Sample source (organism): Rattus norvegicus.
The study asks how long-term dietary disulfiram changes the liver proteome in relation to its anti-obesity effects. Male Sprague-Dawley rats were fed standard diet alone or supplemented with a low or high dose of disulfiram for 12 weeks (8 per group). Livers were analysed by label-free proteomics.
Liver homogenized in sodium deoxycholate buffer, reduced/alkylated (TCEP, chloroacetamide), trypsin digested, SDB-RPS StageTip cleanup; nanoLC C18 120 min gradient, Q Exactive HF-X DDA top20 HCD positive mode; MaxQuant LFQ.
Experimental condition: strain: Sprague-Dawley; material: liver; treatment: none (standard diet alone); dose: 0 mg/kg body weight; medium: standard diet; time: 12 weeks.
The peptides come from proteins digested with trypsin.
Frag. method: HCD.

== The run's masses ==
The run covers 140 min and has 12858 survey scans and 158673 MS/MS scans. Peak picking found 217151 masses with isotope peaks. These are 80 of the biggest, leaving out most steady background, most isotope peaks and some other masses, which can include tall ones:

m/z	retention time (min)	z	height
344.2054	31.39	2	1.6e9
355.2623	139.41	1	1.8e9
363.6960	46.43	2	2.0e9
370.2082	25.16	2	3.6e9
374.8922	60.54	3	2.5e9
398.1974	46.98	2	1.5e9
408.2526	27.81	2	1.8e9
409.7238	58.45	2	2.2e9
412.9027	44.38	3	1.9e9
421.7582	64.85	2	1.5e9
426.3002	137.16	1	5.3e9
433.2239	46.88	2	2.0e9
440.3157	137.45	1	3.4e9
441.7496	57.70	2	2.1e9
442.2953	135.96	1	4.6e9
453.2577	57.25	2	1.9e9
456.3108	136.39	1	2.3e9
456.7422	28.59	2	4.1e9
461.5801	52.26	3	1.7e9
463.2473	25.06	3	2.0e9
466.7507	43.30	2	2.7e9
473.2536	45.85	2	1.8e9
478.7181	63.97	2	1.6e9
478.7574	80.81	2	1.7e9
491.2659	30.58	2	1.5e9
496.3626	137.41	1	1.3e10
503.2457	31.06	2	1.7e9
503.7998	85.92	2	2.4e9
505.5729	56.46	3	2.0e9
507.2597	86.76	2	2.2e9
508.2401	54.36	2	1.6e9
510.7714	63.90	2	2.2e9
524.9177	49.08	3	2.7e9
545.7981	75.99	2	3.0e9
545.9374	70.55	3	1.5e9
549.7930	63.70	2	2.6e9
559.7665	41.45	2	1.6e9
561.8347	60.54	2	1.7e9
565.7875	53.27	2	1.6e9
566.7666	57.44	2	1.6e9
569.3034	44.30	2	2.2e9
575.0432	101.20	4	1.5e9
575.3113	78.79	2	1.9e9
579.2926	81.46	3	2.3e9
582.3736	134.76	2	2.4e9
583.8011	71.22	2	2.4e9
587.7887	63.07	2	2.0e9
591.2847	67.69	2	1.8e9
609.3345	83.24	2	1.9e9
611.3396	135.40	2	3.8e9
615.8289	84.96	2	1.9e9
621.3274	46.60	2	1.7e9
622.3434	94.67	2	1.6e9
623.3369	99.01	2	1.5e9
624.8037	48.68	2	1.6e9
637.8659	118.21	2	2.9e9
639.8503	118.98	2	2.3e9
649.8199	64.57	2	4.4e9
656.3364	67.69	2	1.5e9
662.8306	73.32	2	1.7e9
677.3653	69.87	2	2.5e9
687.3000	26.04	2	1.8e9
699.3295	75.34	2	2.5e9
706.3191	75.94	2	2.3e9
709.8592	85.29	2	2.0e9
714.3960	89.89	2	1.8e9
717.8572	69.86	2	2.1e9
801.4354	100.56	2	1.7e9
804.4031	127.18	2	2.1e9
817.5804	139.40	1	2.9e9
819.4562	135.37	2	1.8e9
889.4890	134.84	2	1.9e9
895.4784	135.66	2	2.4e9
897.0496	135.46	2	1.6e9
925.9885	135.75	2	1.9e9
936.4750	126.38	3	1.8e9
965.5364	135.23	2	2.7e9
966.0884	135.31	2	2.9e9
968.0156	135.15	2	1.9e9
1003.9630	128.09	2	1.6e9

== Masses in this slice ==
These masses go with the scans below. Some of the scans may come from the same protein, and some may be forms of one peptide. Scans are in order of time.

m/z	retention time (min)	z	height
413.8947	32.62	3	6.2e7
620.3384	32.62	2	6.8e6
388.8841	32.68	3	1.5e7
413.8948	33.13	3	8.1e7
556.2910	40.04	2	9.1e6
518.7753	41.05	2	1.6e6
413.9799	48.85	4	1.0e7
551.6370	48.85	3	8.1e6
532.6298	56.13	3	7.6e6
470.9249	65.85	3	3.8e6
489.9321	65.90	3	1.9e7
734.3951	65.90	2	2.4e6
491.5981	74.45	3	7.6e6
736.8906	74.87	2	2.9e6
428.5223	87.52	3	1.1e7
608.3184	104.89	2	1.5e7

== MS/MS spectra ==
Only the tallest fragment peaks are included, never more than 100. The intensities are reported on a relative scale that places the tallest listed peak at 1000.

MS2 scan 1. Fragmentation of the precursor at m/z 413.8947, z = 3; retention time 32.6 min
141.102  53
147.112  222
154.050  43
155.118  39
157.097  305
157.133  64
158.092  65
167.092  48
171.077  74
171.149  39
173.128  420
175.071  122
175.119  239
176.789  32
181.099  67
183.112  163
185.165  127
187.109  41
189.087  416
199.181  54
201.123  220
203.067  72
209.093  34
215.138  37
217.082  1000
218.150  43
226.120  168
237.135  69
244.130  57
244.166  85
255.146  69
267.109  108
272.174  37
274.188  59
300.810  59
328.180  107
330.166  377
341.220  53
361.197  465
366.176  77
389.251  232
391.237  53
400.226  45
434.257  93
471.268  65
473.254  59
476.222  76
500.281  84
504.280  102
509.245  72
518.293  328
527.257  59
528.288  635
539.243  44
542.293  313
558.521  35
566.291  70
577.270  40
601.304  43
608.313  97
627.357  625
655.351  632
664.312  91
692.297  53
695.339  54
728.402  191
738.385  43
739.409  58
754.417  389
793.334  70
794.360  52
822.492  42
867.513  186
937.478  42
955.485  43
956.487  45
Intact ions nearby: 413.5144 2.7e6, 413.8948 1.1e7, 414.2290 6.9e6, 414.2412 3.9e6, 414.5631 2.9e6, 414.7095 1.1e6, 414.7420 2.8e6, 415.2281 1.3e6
Peptide: GVSEIVHEGK[+57.0215]K (moderate)
Fragment assignments:
655.351: y5
754.417: y6
330.166: internal SEI
518.293: y4
542.293: y9^2+
157.097: b2
389.251: y3
147.112: y1
867.513: y7
226.120: b3-H2O
328.180: y5^2+
434.257: y7^2+
500.281: y4-H2O
366.176: internal VHE
509.245: internal HEGK[+57.0215]
244.130: b3

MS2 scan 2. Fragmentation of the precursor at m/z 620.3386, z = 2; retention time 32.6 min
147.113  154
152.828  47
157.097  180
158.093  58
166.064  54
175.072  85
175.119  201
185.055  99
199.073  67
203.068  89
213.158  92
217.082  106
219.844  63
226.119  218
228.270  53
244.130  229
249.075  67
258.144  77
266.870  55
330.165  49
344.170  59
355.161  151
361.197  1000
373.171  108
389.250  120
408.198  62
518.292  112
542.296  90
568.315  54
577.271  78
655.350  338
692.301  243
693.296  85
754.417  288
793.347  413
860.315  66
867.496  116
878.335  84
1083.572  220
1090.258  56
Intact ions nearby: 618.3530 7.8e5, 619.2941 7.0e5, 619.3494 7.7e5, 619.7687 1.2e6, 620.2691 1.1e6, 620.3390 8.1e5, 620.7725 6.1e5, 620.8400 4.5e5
Peptide: GVSEIVHEGK[+57.0215]K (moderate)
Fragment assignments:
655.350: y5
754.417: y6
244.130: b3
1083.572: y9
226.119: b3-H2O
157.097: b2
147.113: y1
355.161: b4-H2O
389.250: y3
867.496: y7
518.292: y4
373.171: b4
217.082: internal SE
213.158: internal IV
542.296: y9^2+
330.165: internal SEI

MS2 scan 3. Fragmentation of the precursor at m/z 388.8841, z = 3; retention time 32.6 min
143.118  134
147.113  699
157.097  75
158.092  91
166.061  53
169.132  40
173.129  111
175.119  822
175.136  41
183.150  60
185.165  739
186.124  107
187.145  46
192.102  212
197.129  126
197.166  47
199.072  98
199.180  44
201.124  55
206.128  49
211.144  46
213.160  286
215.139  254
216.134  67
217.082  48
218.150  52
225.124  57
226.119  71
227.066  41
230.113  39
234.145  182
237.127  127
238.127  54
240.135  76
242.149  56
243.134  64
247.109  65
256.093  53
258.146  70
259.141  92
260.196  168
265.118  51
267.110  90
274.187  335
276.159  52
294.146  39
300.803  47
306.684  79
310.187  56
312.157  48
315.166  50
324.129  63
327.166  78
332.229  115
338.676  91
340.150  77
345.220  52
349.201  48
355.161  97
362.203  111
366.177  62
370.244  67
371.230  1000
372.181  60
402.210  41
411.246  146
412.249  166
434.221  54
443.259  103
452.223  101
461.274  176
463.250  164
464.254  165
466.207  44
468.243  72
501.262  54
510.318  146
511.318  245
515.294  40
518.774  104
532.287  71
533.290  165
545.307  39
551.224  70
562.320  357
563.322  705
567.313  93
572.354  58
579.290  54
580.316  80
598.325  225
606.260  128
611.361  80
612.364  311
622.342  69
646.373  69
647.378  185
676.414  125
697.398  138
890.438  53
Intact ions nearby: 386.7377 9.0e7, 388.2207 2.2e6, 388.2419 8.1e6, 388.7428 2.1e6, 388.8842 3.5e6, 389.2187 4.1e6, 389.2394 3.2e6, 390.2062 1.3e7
Peptide: GVSE[-18.0106]IVHEGKK (low); alternatively GVS[-18.0106]EIVHEGKK (low)
The doubt is over which residue is modified.
Fragment assignments (first sequence):
147.113: y1
598.325: y5
461.274: y4
697.398: y6
332.229: y3
443.259: y4-H2O
355.161: b4
567.313: b6
580.316: y5-H2O
327.166: a4
157.097: b2
468.243: b5
226.119: b3-H2O
216.134: a3
890.438: b9
349.201: y6^2+
545.307: y10-H2O^2+

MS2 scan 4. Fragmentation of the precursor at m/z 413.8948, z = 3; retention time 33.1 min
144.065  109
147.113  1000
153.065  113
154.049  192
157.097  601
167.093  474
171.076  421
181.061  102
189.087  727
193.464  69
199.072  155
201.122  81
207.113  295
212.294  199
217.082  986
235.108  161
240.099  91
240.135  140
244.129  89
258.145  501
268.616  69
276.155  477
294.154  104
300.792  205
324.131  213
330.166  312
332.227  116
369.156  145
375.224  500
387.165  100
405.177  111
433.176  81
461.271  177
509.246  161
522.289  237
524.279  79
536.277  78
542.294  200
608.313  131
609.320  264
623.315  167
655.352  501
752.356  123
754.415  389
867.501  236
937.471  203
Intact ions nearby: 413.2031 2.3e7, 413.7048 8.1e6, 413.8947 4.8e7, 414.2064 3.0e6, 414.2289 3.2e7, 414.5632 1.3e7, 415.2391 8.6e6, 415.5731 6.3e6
Peptide: GVSEIVH[+57.0215]EGKK (moderate)
Fragment assignments:
147.113: y1
157.097: b2
655.352: y5
754.415: y6
330.166: internal SEI
867.501: y7
542.294: y9^2+
461.271: y4
509.246: internal H[+57.0215]EGK
332.227: y3
244.129: b3

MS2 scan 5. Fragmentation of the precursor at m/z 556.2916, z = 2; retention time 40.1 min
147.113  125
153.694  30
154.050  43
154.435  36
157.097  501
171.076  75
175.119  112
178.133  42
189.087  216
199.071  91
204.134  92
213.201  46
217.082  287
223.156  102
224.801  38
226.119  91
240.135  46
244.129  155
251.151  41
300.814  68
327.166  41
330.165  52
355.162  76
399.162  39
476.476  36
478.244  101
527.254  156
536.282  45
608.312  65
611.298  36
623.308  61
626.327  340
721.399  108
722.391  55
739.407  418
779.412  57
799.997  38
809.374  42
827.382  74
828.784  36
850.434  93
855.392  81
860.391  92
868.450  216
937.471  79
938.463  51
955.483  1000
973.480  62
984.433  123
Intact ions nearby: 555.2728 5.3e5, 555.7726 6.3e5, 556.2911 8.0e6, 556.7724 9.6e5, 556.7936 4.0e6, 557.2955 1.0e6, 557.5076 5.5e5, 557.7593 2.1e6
Peptide: GVSEIVH[+57.0215]EGK (moderate); alternatively GVSEIVHE[+57.0215]GK (very low)
The doubt is over which residue is modified.
Fragment assignments (first sequence):
955.483: y8
157.097: b2
739.407: y6
626.327: y5
217.082: internal SE
868.450: y7
189.087: internal SE-CO
527.254: y4
244.129: b3
147.113: y1
721.399: y6-H2O
478.244: y8^2+
850.434: y7-H2O
204.134: y2
226.119: b3-H2O
199.071: internal SE-H2O
937.471: y8-H2O
355.162: b4-H2O
608.312: y5-H2O
330.165: internal SEI
938.463: y8-NH3
536.282: internal EIVH[+57.0215]

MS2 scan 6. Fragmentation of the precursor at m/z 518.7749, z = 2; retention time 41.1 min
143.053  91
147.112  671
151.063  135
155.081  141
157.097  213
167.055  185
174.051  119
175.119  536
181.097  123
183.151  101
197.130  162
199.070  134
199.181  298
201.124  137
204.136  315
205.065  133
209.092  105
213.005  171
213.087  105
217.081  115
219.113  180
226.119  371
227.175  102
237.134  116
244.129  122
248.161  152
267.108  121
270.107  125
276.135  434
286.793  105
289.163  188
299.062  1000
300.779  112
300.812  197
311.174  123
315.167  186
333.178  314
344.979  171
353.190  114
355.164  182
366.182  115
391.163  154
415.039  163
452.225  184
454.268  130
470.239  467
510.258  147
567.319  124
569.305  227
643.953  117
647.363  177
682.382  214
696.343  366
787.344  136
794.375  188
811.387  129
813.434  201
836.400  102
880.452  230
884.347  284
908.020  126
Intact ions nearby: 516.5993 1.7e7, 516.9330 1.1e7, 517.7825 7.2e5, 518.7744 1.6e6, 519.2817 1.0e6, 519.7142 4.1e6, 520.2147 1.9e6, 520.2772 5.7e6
Peptide: GVSE[-18.0106]IVHEGK (moderate); alternatively GVS[-18.0106]EIVHEGK (very low)
The doubt is over which residue is modified.
Fragment assignments (first sequence):
147.112: y1
470.239: y4
226.119: b3-H2O
204.136: y2
333.178: y3
880.452: y8
569.305: y5
682.382: y6
157.097: b2
315.167: y3-H2O
452.225: y4-H2O
355.164: b4
510.258: precursor-NH3^2+
567.319: b6
244.129: b3

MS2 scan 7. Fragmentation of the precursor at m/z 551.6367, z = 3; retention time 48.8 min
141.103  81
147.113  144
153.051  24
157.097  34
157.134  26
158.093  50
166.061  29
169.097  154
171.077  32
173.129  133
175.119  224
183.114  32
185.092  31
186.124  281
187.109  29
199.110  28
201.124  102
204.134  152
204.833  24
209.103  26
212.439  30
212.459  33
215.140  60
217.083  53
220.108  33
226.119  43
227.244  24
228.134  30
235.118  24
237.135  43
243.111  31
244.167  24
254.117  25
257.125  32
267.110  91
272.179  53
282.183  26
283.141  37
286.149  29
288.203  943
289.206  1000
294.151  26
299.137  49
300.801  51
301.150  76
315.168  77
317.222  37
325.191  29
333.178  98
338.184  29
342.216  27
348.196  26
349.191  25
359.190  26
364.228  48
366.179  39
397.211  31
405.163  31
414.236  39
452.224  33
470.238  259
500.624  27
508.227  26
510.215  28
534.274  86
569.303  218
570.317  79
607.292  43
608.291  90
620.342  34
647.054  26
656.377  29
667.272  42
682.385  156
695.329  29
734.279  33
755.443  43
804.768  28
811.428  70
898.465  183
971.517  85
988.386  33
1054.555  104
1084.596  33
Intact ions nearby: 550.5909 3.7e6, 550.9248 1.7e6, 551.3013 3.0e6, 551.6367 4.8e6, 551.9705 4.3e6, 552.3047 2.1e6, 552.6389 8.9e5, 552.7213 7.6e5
Peptide: GKDIK[+57.0215]GVSEIVHEGK (high)
Fragment assignments:
186.124: b2
470.238: y4
569.303: y5
898.465: y8
682.385: y6
169.097: b2-NH3
204.134: y2
147.113: y1
1054.555: y10
333.178: y3
971.517: b9
315.168: y3-H2O
301.150: b3
811.428: y7
755.443: b7
414.236: b4
366.179: internal VHE
283.141: b3-H2O
620.342: y11^2+
452.224: y4-H2O
1084.596: b10
397.211: b4-NH3
187.109: y2-NH3
656.377: b6
199.110: b4-NH3^2+
342.216: internal K[+57.0215]GV

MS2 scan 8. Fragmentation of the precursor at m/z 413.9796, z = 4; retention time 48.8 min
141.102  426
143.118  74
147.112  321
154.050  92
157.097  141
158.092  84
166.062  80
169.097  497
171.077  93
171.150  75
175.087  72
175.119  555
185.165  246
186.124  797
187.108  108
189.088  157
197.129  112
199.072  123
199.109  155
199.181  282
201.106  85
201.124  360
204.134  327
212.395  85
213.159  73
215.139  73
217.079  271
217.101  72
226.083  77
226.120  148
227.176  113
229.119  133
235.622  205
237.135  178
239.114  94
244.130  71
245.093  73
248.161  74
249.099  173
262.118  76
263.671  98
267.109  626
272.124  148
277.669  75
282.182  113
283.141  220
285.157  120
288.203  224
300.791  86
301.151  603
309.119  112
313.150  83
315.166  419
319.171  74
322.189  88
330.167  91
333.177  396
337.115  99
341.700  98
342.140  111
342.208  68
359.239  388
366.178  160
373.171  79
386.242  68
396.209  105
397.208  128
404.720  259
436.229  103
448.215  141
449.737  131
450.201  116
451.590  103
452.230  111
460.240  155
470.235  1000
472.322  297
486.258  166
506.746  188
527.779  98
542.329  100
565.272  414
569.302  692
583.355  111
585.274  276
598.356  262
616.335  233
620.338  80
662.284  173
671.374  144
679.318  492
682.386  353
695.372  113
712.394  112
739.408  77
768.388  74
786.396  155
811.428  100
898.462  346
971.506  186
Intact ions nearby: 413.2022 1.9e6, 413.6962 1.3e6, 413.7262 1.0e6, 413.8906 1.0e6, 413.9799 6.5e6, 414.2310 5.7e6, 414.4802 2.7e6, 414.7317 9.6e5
Same neutral mass as scan 7, in a different charge state and at about the same time. The peaks in common include that scan's y2, y3, y4, y5, y6, y7, y8 and y11^2+.
Peptide: GKDIK[+57.0215]GVSEIVHEGK (moderate)
Fragment assignments:
470.235: y4
186.124: b2
569.302: y5
301.151: b3
169.097: b2-NH3
315.166: y3-H2O
333.177: y3
682.386: y6
898.462: y8
204.134: y2
147.112: y1
283.141: b3-H2O
235.622: y4^2+
971.506: b9
486.258: b9^2+
366.178: internal VHE
199.109: b4-NH3^2+
226.120: internal GVS-H2O
449.737: y8^2+
397.208: b4-NH3
285.157: y5^2+
452.230: y4-H2O
187.108: y2-NH3
451.590: y12^3+
542.329: internal KDIK[+57.0215]
811.428: y7
527.779: y10^2+
341.700: y6^2+
330.167: internal SEI
620.338: y11^2+
373.171: internal GVSE
244.130: internal GVS

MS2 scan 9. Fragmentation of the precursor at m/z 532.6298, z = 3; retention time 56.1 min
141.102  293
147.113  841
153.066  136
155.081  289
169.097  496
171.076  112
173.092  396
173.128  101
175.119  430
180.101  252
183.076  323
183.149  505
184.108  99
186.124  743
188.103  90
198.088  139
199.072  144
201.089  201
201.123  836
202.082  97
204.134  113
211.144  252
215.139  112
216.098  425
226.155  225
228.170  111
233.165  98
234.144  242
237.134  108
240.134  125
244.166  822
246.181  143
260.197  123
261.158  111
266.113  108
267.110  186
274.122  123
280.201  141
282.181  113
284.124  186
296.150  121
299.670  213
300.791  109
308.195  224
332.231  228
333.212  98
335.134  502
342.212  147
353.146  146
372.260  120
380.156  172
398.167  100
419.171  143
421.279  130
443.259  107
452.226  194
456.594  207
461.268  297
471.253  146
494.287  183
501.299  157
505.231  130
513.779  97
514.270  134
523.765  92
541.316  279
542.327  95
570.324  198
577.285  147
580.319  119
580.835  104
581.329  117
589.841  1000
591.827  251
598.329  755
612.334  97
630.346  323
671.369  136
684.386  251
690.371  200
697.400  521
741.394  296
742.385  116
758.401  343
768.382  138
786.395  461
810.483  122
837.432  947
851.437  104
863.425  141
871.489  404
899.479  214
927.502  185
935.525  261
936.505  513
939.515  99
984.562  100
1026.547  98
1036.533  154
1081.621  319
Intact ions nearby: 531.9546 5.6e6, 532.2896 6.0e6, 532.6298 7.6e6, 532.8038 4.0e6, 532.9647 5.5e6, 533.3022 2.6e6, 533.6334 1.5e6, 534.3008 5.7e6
Peptide: DIK[+57.0215]GVSEIVHEGKK (high)
Fragment assignments:
147.113: y1
201.123: a2
598.329: y5
697.400: y6
786.395: b7
871.489: a8
758.401: a7
461.268: y4
591.827: y11^2+
684.386: y12^2+
332.231: y3
899.479: b8
299.670: y5^2+
456.594: y12^3+
570.324: b5
452.226: internal HEGK
494.287: y13^3+
342.212: internal K[+57.0215]GV
471.253: b4
768.382: b7-H2O
810.483: y7
580.319: y5-H2O
443.259: y4-H2O
939.515: y8
1026.547: y9
513.779: y9^2+
542.327: a5

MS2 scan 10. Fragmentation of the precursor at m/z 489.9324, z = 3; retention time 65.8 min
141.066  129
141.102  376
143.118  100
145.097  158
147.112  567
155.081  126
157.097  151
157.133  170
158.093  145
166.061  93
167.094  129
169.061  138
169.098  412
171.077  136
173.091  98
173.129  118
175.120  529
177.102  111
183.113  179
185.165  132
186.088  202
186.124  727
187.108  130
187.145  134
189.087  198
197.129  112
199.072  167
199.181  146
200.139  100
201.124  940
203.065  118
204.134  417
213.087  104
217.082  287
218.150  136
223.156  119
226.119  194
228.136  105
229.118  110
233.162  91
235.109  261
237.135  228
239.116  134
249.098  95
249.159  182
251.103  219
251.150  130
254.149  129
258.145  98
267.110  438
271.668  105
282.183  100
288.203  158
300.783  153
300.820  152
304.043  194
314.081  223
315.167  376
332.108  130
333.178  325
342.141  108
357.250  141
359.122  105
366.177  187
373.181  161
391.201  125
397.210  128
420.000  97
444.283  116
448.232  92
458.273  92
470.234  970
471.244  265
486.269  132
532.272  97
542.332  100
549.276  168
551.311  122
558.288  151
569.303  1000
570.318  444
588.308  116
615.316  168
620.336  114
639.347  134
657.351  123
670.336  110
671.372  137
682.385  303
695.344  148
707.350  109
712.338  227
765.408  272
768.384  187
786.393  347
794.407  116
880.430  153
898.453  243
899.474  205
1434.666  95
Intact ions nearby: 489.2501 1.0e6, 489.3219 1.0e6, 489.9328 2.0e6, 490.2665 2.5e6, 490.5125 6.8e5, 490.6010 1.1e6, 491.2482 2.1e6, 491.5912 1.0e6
Relative to scan 9, this peptide measures about 128.09 Da lighter. Shared peaks include that scan's b5, b7, b8 and y1. Shifted by that mass: that scan's y3 to 204.134 (y2 here), y4 to 333.178 (y3 here), y5 to 470.234 (y4 here), y6 to 569.303 (y5 here), y7 to 682.385 (y6 here).
Peptide: DIK[+57.0215]GVSEIVHEGK (moderate)
Fragment assignments:
569.303: y5
470.234: y4
201.124: a2
186.124: y2-H2O
147.112: y1
570.318: b5
204.134: y2
315.167: y3-H2O
786.393: b7
333.178: y3
682.385: y6
898.453: y8
899.474: b8
768.384: b7-H2O
366.177: internal VHE
639.347: b6-H2O
187.108: y2-NH3
167.094: y3^2+
397.210: b3-NH3
657.351: b6
794.407: y7-NH3
620.336: y11^2+
229.118: b2
542.332: a5

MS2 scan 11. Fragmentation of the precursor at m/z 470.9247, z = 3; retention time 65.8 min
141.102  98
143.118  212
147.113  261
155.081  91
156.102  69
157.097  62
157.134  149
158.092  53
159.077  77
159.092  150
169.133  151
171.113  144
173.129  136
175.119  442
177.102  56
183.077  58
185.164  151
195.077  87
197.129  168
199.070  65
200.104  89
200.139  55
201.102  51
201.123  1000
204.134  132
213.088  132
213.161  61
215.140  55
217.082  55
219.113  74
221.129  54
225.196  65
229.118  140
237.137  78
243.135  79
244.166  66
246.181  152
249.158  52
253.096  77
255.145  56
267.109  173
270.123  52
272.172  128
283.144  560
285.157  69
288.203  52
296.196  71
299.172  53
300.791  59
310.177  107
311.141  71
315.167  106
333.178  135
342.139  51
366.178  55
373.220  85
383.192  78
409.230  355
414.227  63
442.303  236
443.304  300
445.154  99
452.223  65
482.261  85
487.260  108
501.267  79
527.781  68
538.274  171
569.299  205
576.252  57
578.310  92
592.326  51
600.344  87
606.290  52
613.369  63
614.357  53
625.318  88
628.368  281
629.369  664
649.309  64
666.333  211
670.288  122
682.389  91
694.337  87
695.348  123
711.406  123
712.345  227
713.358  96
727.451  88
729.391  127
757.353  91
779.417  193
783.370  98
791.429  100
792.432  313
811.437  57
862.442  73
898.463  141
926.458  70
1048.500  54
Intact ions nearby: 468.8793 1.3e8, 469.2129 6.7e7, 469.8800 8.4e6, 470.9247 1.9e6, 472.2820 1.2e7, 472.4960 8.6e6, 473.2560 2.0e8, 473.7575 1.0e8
Relative to scan 7, the neutral mass is about 242.14 Da lighter. The peaks in common include scan 7's y1, y2, y3, y5, y6, y7 and y8.
Peptide: DIKGVSEIVHEGK (very high)
Fragment assignments:
201.123: a2
147.113: y1
712.345: b7-NH3
569.299: y5
898.463: y8
229.118: b2
333.178: y3
204.134: y2
315.167: y3-H2O
682.389: y6
600.344: b6
285.157: y5^2+
527.781: y10^2+
452.223: y4-H2O
811.437: y7
366.178: internal VHE
Looks chimeric with: VAQWM[+15.9949]IQEPHR, 3+, precursor 470.90. Ions: b2 171.113, y1 175.119, b3 299.172, y3 409.230, y4 538.274, y5 666.333, y6 779.417, y7 926.458

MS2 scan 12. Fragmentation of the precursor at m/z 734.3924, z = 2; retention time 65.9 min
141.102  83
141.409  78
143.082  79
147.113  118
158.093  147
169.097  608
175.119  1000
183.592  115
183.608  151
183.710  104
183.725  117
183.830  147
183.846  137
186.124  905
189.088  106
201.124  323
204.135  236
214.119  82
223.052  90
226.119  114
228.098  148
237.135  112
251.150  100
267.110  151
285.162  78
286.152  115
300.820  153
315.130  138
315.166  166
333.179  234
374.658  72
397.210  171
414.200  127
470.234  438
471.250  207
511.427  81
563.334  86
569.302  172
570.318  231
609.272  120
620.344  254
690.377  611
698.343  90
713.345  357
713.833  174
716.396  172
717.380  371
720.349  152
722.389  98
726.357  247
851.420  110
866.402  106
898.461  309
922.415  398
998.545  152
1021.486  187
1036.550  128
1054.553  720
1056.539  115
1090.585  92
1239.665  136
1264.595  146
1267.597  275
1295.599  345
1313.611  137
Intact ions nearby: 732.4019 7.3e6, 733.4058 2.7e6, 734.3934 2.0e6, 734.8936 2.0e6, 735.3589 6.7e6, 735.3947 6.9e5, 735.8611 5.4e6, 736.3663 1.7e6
Compared with scan 11, the neutral mass is about 57.02 Da heavier. The peaks in common include scan 11's y1, y2, y3, y5 and y8.
Peptide: DIK[+57.0215]GVSEIVHEGK (moderate)
Fragment assignments:
186.124: y2-H2O
1054.553: y10
470.234: y4
201.124: a2
898.461: y8
620.344: y11^2+
204.135: y2
333.179: y3
570.318: b5
471.250: b4
569.302: y5
397.210: b3-NH3
315.166: y3-H2O
998.545: b9
1239.665: y11
1036.550: y10-H2O
147.113: y1

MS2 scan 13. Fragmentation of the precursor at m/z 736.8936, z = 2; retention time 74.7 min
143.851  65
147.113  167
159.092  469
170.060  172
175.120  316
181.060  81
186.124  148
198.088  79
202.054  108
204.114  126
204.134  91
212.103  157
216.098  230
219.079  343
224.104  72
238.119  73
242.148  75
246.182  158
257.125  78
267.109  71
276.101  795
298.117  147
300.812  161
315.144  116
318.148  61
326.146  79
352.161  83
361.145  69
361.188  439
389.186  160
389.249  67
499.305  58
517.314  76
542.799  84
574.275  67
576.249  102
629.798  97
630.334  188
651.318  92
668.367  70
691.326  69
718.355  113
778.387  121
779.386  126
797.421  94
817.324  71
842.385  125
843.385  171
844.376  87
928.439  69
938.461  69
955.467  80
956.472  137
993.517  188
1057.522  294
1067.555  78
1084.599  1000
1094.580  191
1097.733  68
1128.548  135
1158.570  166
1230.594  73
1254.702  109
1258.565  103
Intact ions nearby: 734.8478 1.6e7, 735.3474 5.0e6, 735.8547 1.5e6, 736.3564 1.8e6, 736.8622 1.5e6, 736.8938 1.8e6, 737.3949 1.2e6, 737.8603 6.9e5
Peptide: AM[+15.9949]GLPEDLIQK[+57.0215]GK (high)
Fragment assignments:
1084.599: y9
276.101: b3
361.188: a4
219.079: b2
843.385: b8
147.113: y1
389.186: b4
212.103: b3-CH4SO
186.124: y2-H2O
956.472: b9
779.386: b8-CH4SO
1254.702: y11
204.134: y2
542.799: y9^2+
517.314: y4
938.461: b9-H2O
389.249: y3
318.148: internal M[+15.9949]GL

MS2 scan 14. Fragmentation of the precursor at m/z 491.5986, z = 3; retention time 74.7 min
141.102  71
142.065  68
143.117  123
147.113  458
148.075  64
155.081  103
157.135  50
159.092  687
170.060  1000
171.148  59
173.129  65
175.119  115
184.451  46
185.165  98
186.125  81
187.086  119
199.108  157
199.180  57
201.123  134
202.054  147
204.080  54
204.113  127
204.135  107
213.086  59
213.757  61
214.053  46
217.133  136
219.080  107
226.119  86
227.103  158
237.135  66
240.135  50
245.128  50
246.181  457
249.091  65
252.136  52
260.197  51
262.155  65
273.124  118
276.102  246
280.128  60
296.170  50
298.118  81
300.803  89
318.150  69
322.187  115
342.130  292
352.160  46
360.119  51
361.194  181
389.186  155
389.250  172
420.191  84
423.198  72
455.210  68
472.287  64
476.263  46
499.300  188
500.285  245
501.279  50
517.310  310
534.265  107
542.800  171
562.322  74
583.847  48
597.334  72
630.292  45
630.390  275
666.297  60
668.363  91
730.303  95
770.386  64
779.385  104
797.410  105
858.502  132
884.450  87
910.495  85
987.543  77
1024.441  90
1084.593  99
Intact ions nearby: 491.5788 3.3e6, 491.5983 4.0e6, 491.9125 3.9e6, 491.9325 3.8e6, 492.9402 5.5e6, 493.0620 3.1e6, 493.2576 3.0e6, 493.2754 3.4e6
Same neutral mass as scan 13, in a different charge state and at about the same time. The peaks in common include scan 13's b3, b4, y1, y2, y3, y4, y9 and y9^2+.
Peptide: AM[+15.9949]GLPEDLIQK[+57.0215]GK (high)
Fragment assignments:
147.113: y1
517.310: y4
342.130: internal PED
630.390: y5
276.102: b3
500.285: y4-NH3
499.300: y4-H2O
389.250: y3
542.800: y9^2+
389.186: b4
858.502: y7
219.080: b2
204.135: y2
155.081: b2-CH4SO
1084.593: y9
730.303: b7
186.125: y2-H2O
987.543: y8
318.150: internal M[+15.9949]GL
455.210: internal LPED

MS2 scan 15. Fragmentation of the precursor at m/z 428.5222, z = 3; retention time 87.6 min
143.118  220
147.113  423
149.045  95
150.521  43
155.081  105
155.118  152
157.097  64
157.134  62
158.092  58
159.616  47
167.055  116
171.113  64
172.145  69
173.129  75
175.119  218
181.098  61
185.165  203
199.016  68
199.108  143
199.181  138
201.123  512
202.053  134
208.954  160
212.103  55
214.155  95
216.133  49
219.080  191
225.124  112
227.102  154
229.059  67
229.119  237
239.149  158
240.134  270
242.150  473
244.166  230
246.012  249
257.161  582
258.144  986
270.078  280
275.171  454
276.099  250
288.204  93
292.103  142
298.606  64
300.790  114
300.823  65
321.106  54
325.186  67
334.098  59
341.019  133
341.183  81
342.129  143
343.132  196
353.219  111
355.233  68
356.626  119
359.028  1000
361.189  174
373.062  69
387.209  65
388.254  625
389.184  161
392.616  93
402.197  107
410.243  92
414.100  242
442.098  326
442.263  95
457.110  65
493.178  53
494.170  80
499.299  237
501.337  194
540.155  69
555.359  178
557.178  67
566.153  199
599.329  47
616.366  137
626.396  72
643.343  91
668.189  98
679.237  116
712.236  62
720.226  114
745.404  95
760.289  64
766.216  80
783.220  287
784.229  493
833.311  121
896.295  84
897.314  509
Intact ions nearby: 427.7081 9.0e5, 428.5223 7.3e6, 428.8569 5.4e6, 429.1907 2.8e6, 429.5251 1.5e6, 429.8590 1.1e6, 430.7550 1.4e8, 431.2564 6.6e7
Relative to scan 13, this peptide measures about 189.23 Da lighter. Shared peaks include scan 13's b2, b3, b4 and y1.
Peptide: AM[+15.9949]GLPEDLIQK, carrying an iron(III) ion in place of three protons (+52.911 Da) at an undetermined site (high)
Fragment assignments:
258.144: y2-NH3
388.254: y3
257.161: y2-H2O
275.171: y2
147.113: y1
783.220: b7
276.099: b3
501.337: y4
219.080: b2
361.189: a4
389.184: b4
616.366: y5
155.081: b2-CH4SO
668.189: b6
896.295: b8
355.233: internal LIQ
325.186: b4-CH4SO
212.103: b3-CH4SO

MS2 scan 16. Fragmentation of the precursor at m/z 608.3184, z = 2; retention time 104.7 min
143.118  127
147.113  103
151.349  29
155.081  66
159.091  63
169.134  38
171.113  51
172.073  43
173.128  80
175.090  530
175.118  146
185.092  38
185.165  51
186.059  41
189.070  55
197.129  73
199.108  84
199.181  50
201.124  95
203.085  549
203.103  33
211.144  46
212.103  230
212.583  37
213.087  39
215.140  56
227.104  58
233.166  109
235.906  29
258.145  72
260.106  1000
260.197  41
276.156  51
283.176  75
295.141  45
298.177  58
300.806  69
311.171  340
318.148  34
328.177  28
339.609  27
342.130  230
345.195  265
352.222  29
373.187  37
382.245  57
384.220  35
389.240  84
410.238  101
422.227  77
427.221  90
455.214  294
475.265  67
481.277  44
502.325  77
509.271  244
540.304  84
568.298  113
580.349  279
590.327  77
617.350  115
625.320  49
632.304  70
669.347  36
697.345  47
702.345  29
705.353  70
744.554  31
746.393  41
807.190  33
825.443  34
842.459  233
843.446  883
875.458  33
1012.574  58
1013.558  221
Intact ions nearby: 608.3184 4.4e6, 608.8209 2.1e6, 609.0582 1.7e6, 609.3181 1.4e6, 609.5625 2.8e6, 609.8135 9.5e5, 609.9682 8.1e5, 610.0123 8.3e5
Peptide: AMGLPEDLIQ[+0.9840]K (very high)
Fragment assignments:
260.106: b3
843.446: y7
203.085: b2
175.090: a2
455.214: internal LPED
345.195: a4
342.130: internal PED
1013.558: y9
143.118: internal GL-CO
617.350: y5
568.298: internal PEDLI
147.113: y1
389.240: y3
199.108: internal PE-CO
502.325: y4
422.227: y7^2+
258.145: y2-H2O
227.104: internal PE
189.070: internal MG
276.156: y2
171.113: internal GL
697.345: internal PEDLIQ[+0.9840]
211.144: internal LP
746.393: y6
373.187: b4
825.443: y7-H2O

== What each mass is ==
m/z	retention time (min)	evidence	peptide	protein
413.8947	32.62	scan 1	GVSEIVHEGK[+57.0215]K (uncertain)	Fabp1, if the peptide is right
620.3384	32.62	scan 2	GVSEIVHEGK[+57.0215]K (uncertain)	Fabp1, if the peptide is right
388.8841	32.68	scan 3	GVSE[-18.0106]IVHEGKK (site uncertain)	Fabp1
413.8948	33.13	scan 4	GVSEIVH[+57.0215]EGKK (uncertain)	Fabp1, if the peptide is right
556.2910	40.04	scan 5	GVSEIVH[+57.0215]EGK (uncertain)	Fabp1, if the peptide is right
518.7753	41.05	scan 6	GVSE[-18.0106]IVHEGK (site uncertain)	Fabp1
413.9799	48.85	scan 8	GKDIK[+57.0215]GVSEIVHEGK (uncertain)	Fabp1, if the peptide is right
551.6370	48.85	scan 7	GKDIK[+57.0215]GVSEIVHEGK	Fabp1
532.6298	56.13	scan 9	DIK[+57.0215]GVSEIVHEGKK	Fabp1
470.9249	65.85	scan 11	DIKGVSEIVHEGK	Fabp1
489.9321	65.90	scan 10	DIK[+57.0215]GVSEIVHEGK (uncertain)	Fabp1, if the peptide is right
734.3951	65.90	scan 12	DIK[+57.0215]GVSEIVHEGK (uncertain)	Fabp1, if the peptide is right
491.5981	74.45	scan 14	AM[+15.9949]GLPEDLIQK[+57.0215]GK	Fabp1
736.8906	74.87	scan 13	AM[+15.9949]GLPEDLIQK[+57.0215]GK	Fabp1
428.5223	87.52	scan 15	AM[+15.9949]GLPEDLIQK and an iron(III) ion in place of three protons (+52.911 Da), position not fixed by the fragments	Fabp1
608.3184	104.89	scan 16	AMGLPEDLIQ[+0.9840]K	Fabp1

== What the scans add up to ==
- Scans 3, 6, 7, 9, 11, 13, 14, 15 and 16: 7 peptides of Fatty acid-binding protein, liver (Fabp1, P02692). These scans cover residues 21-47 of its 127 residues. Scans 1, 2, 4, 5, 8, 10 and 12 may belong here too.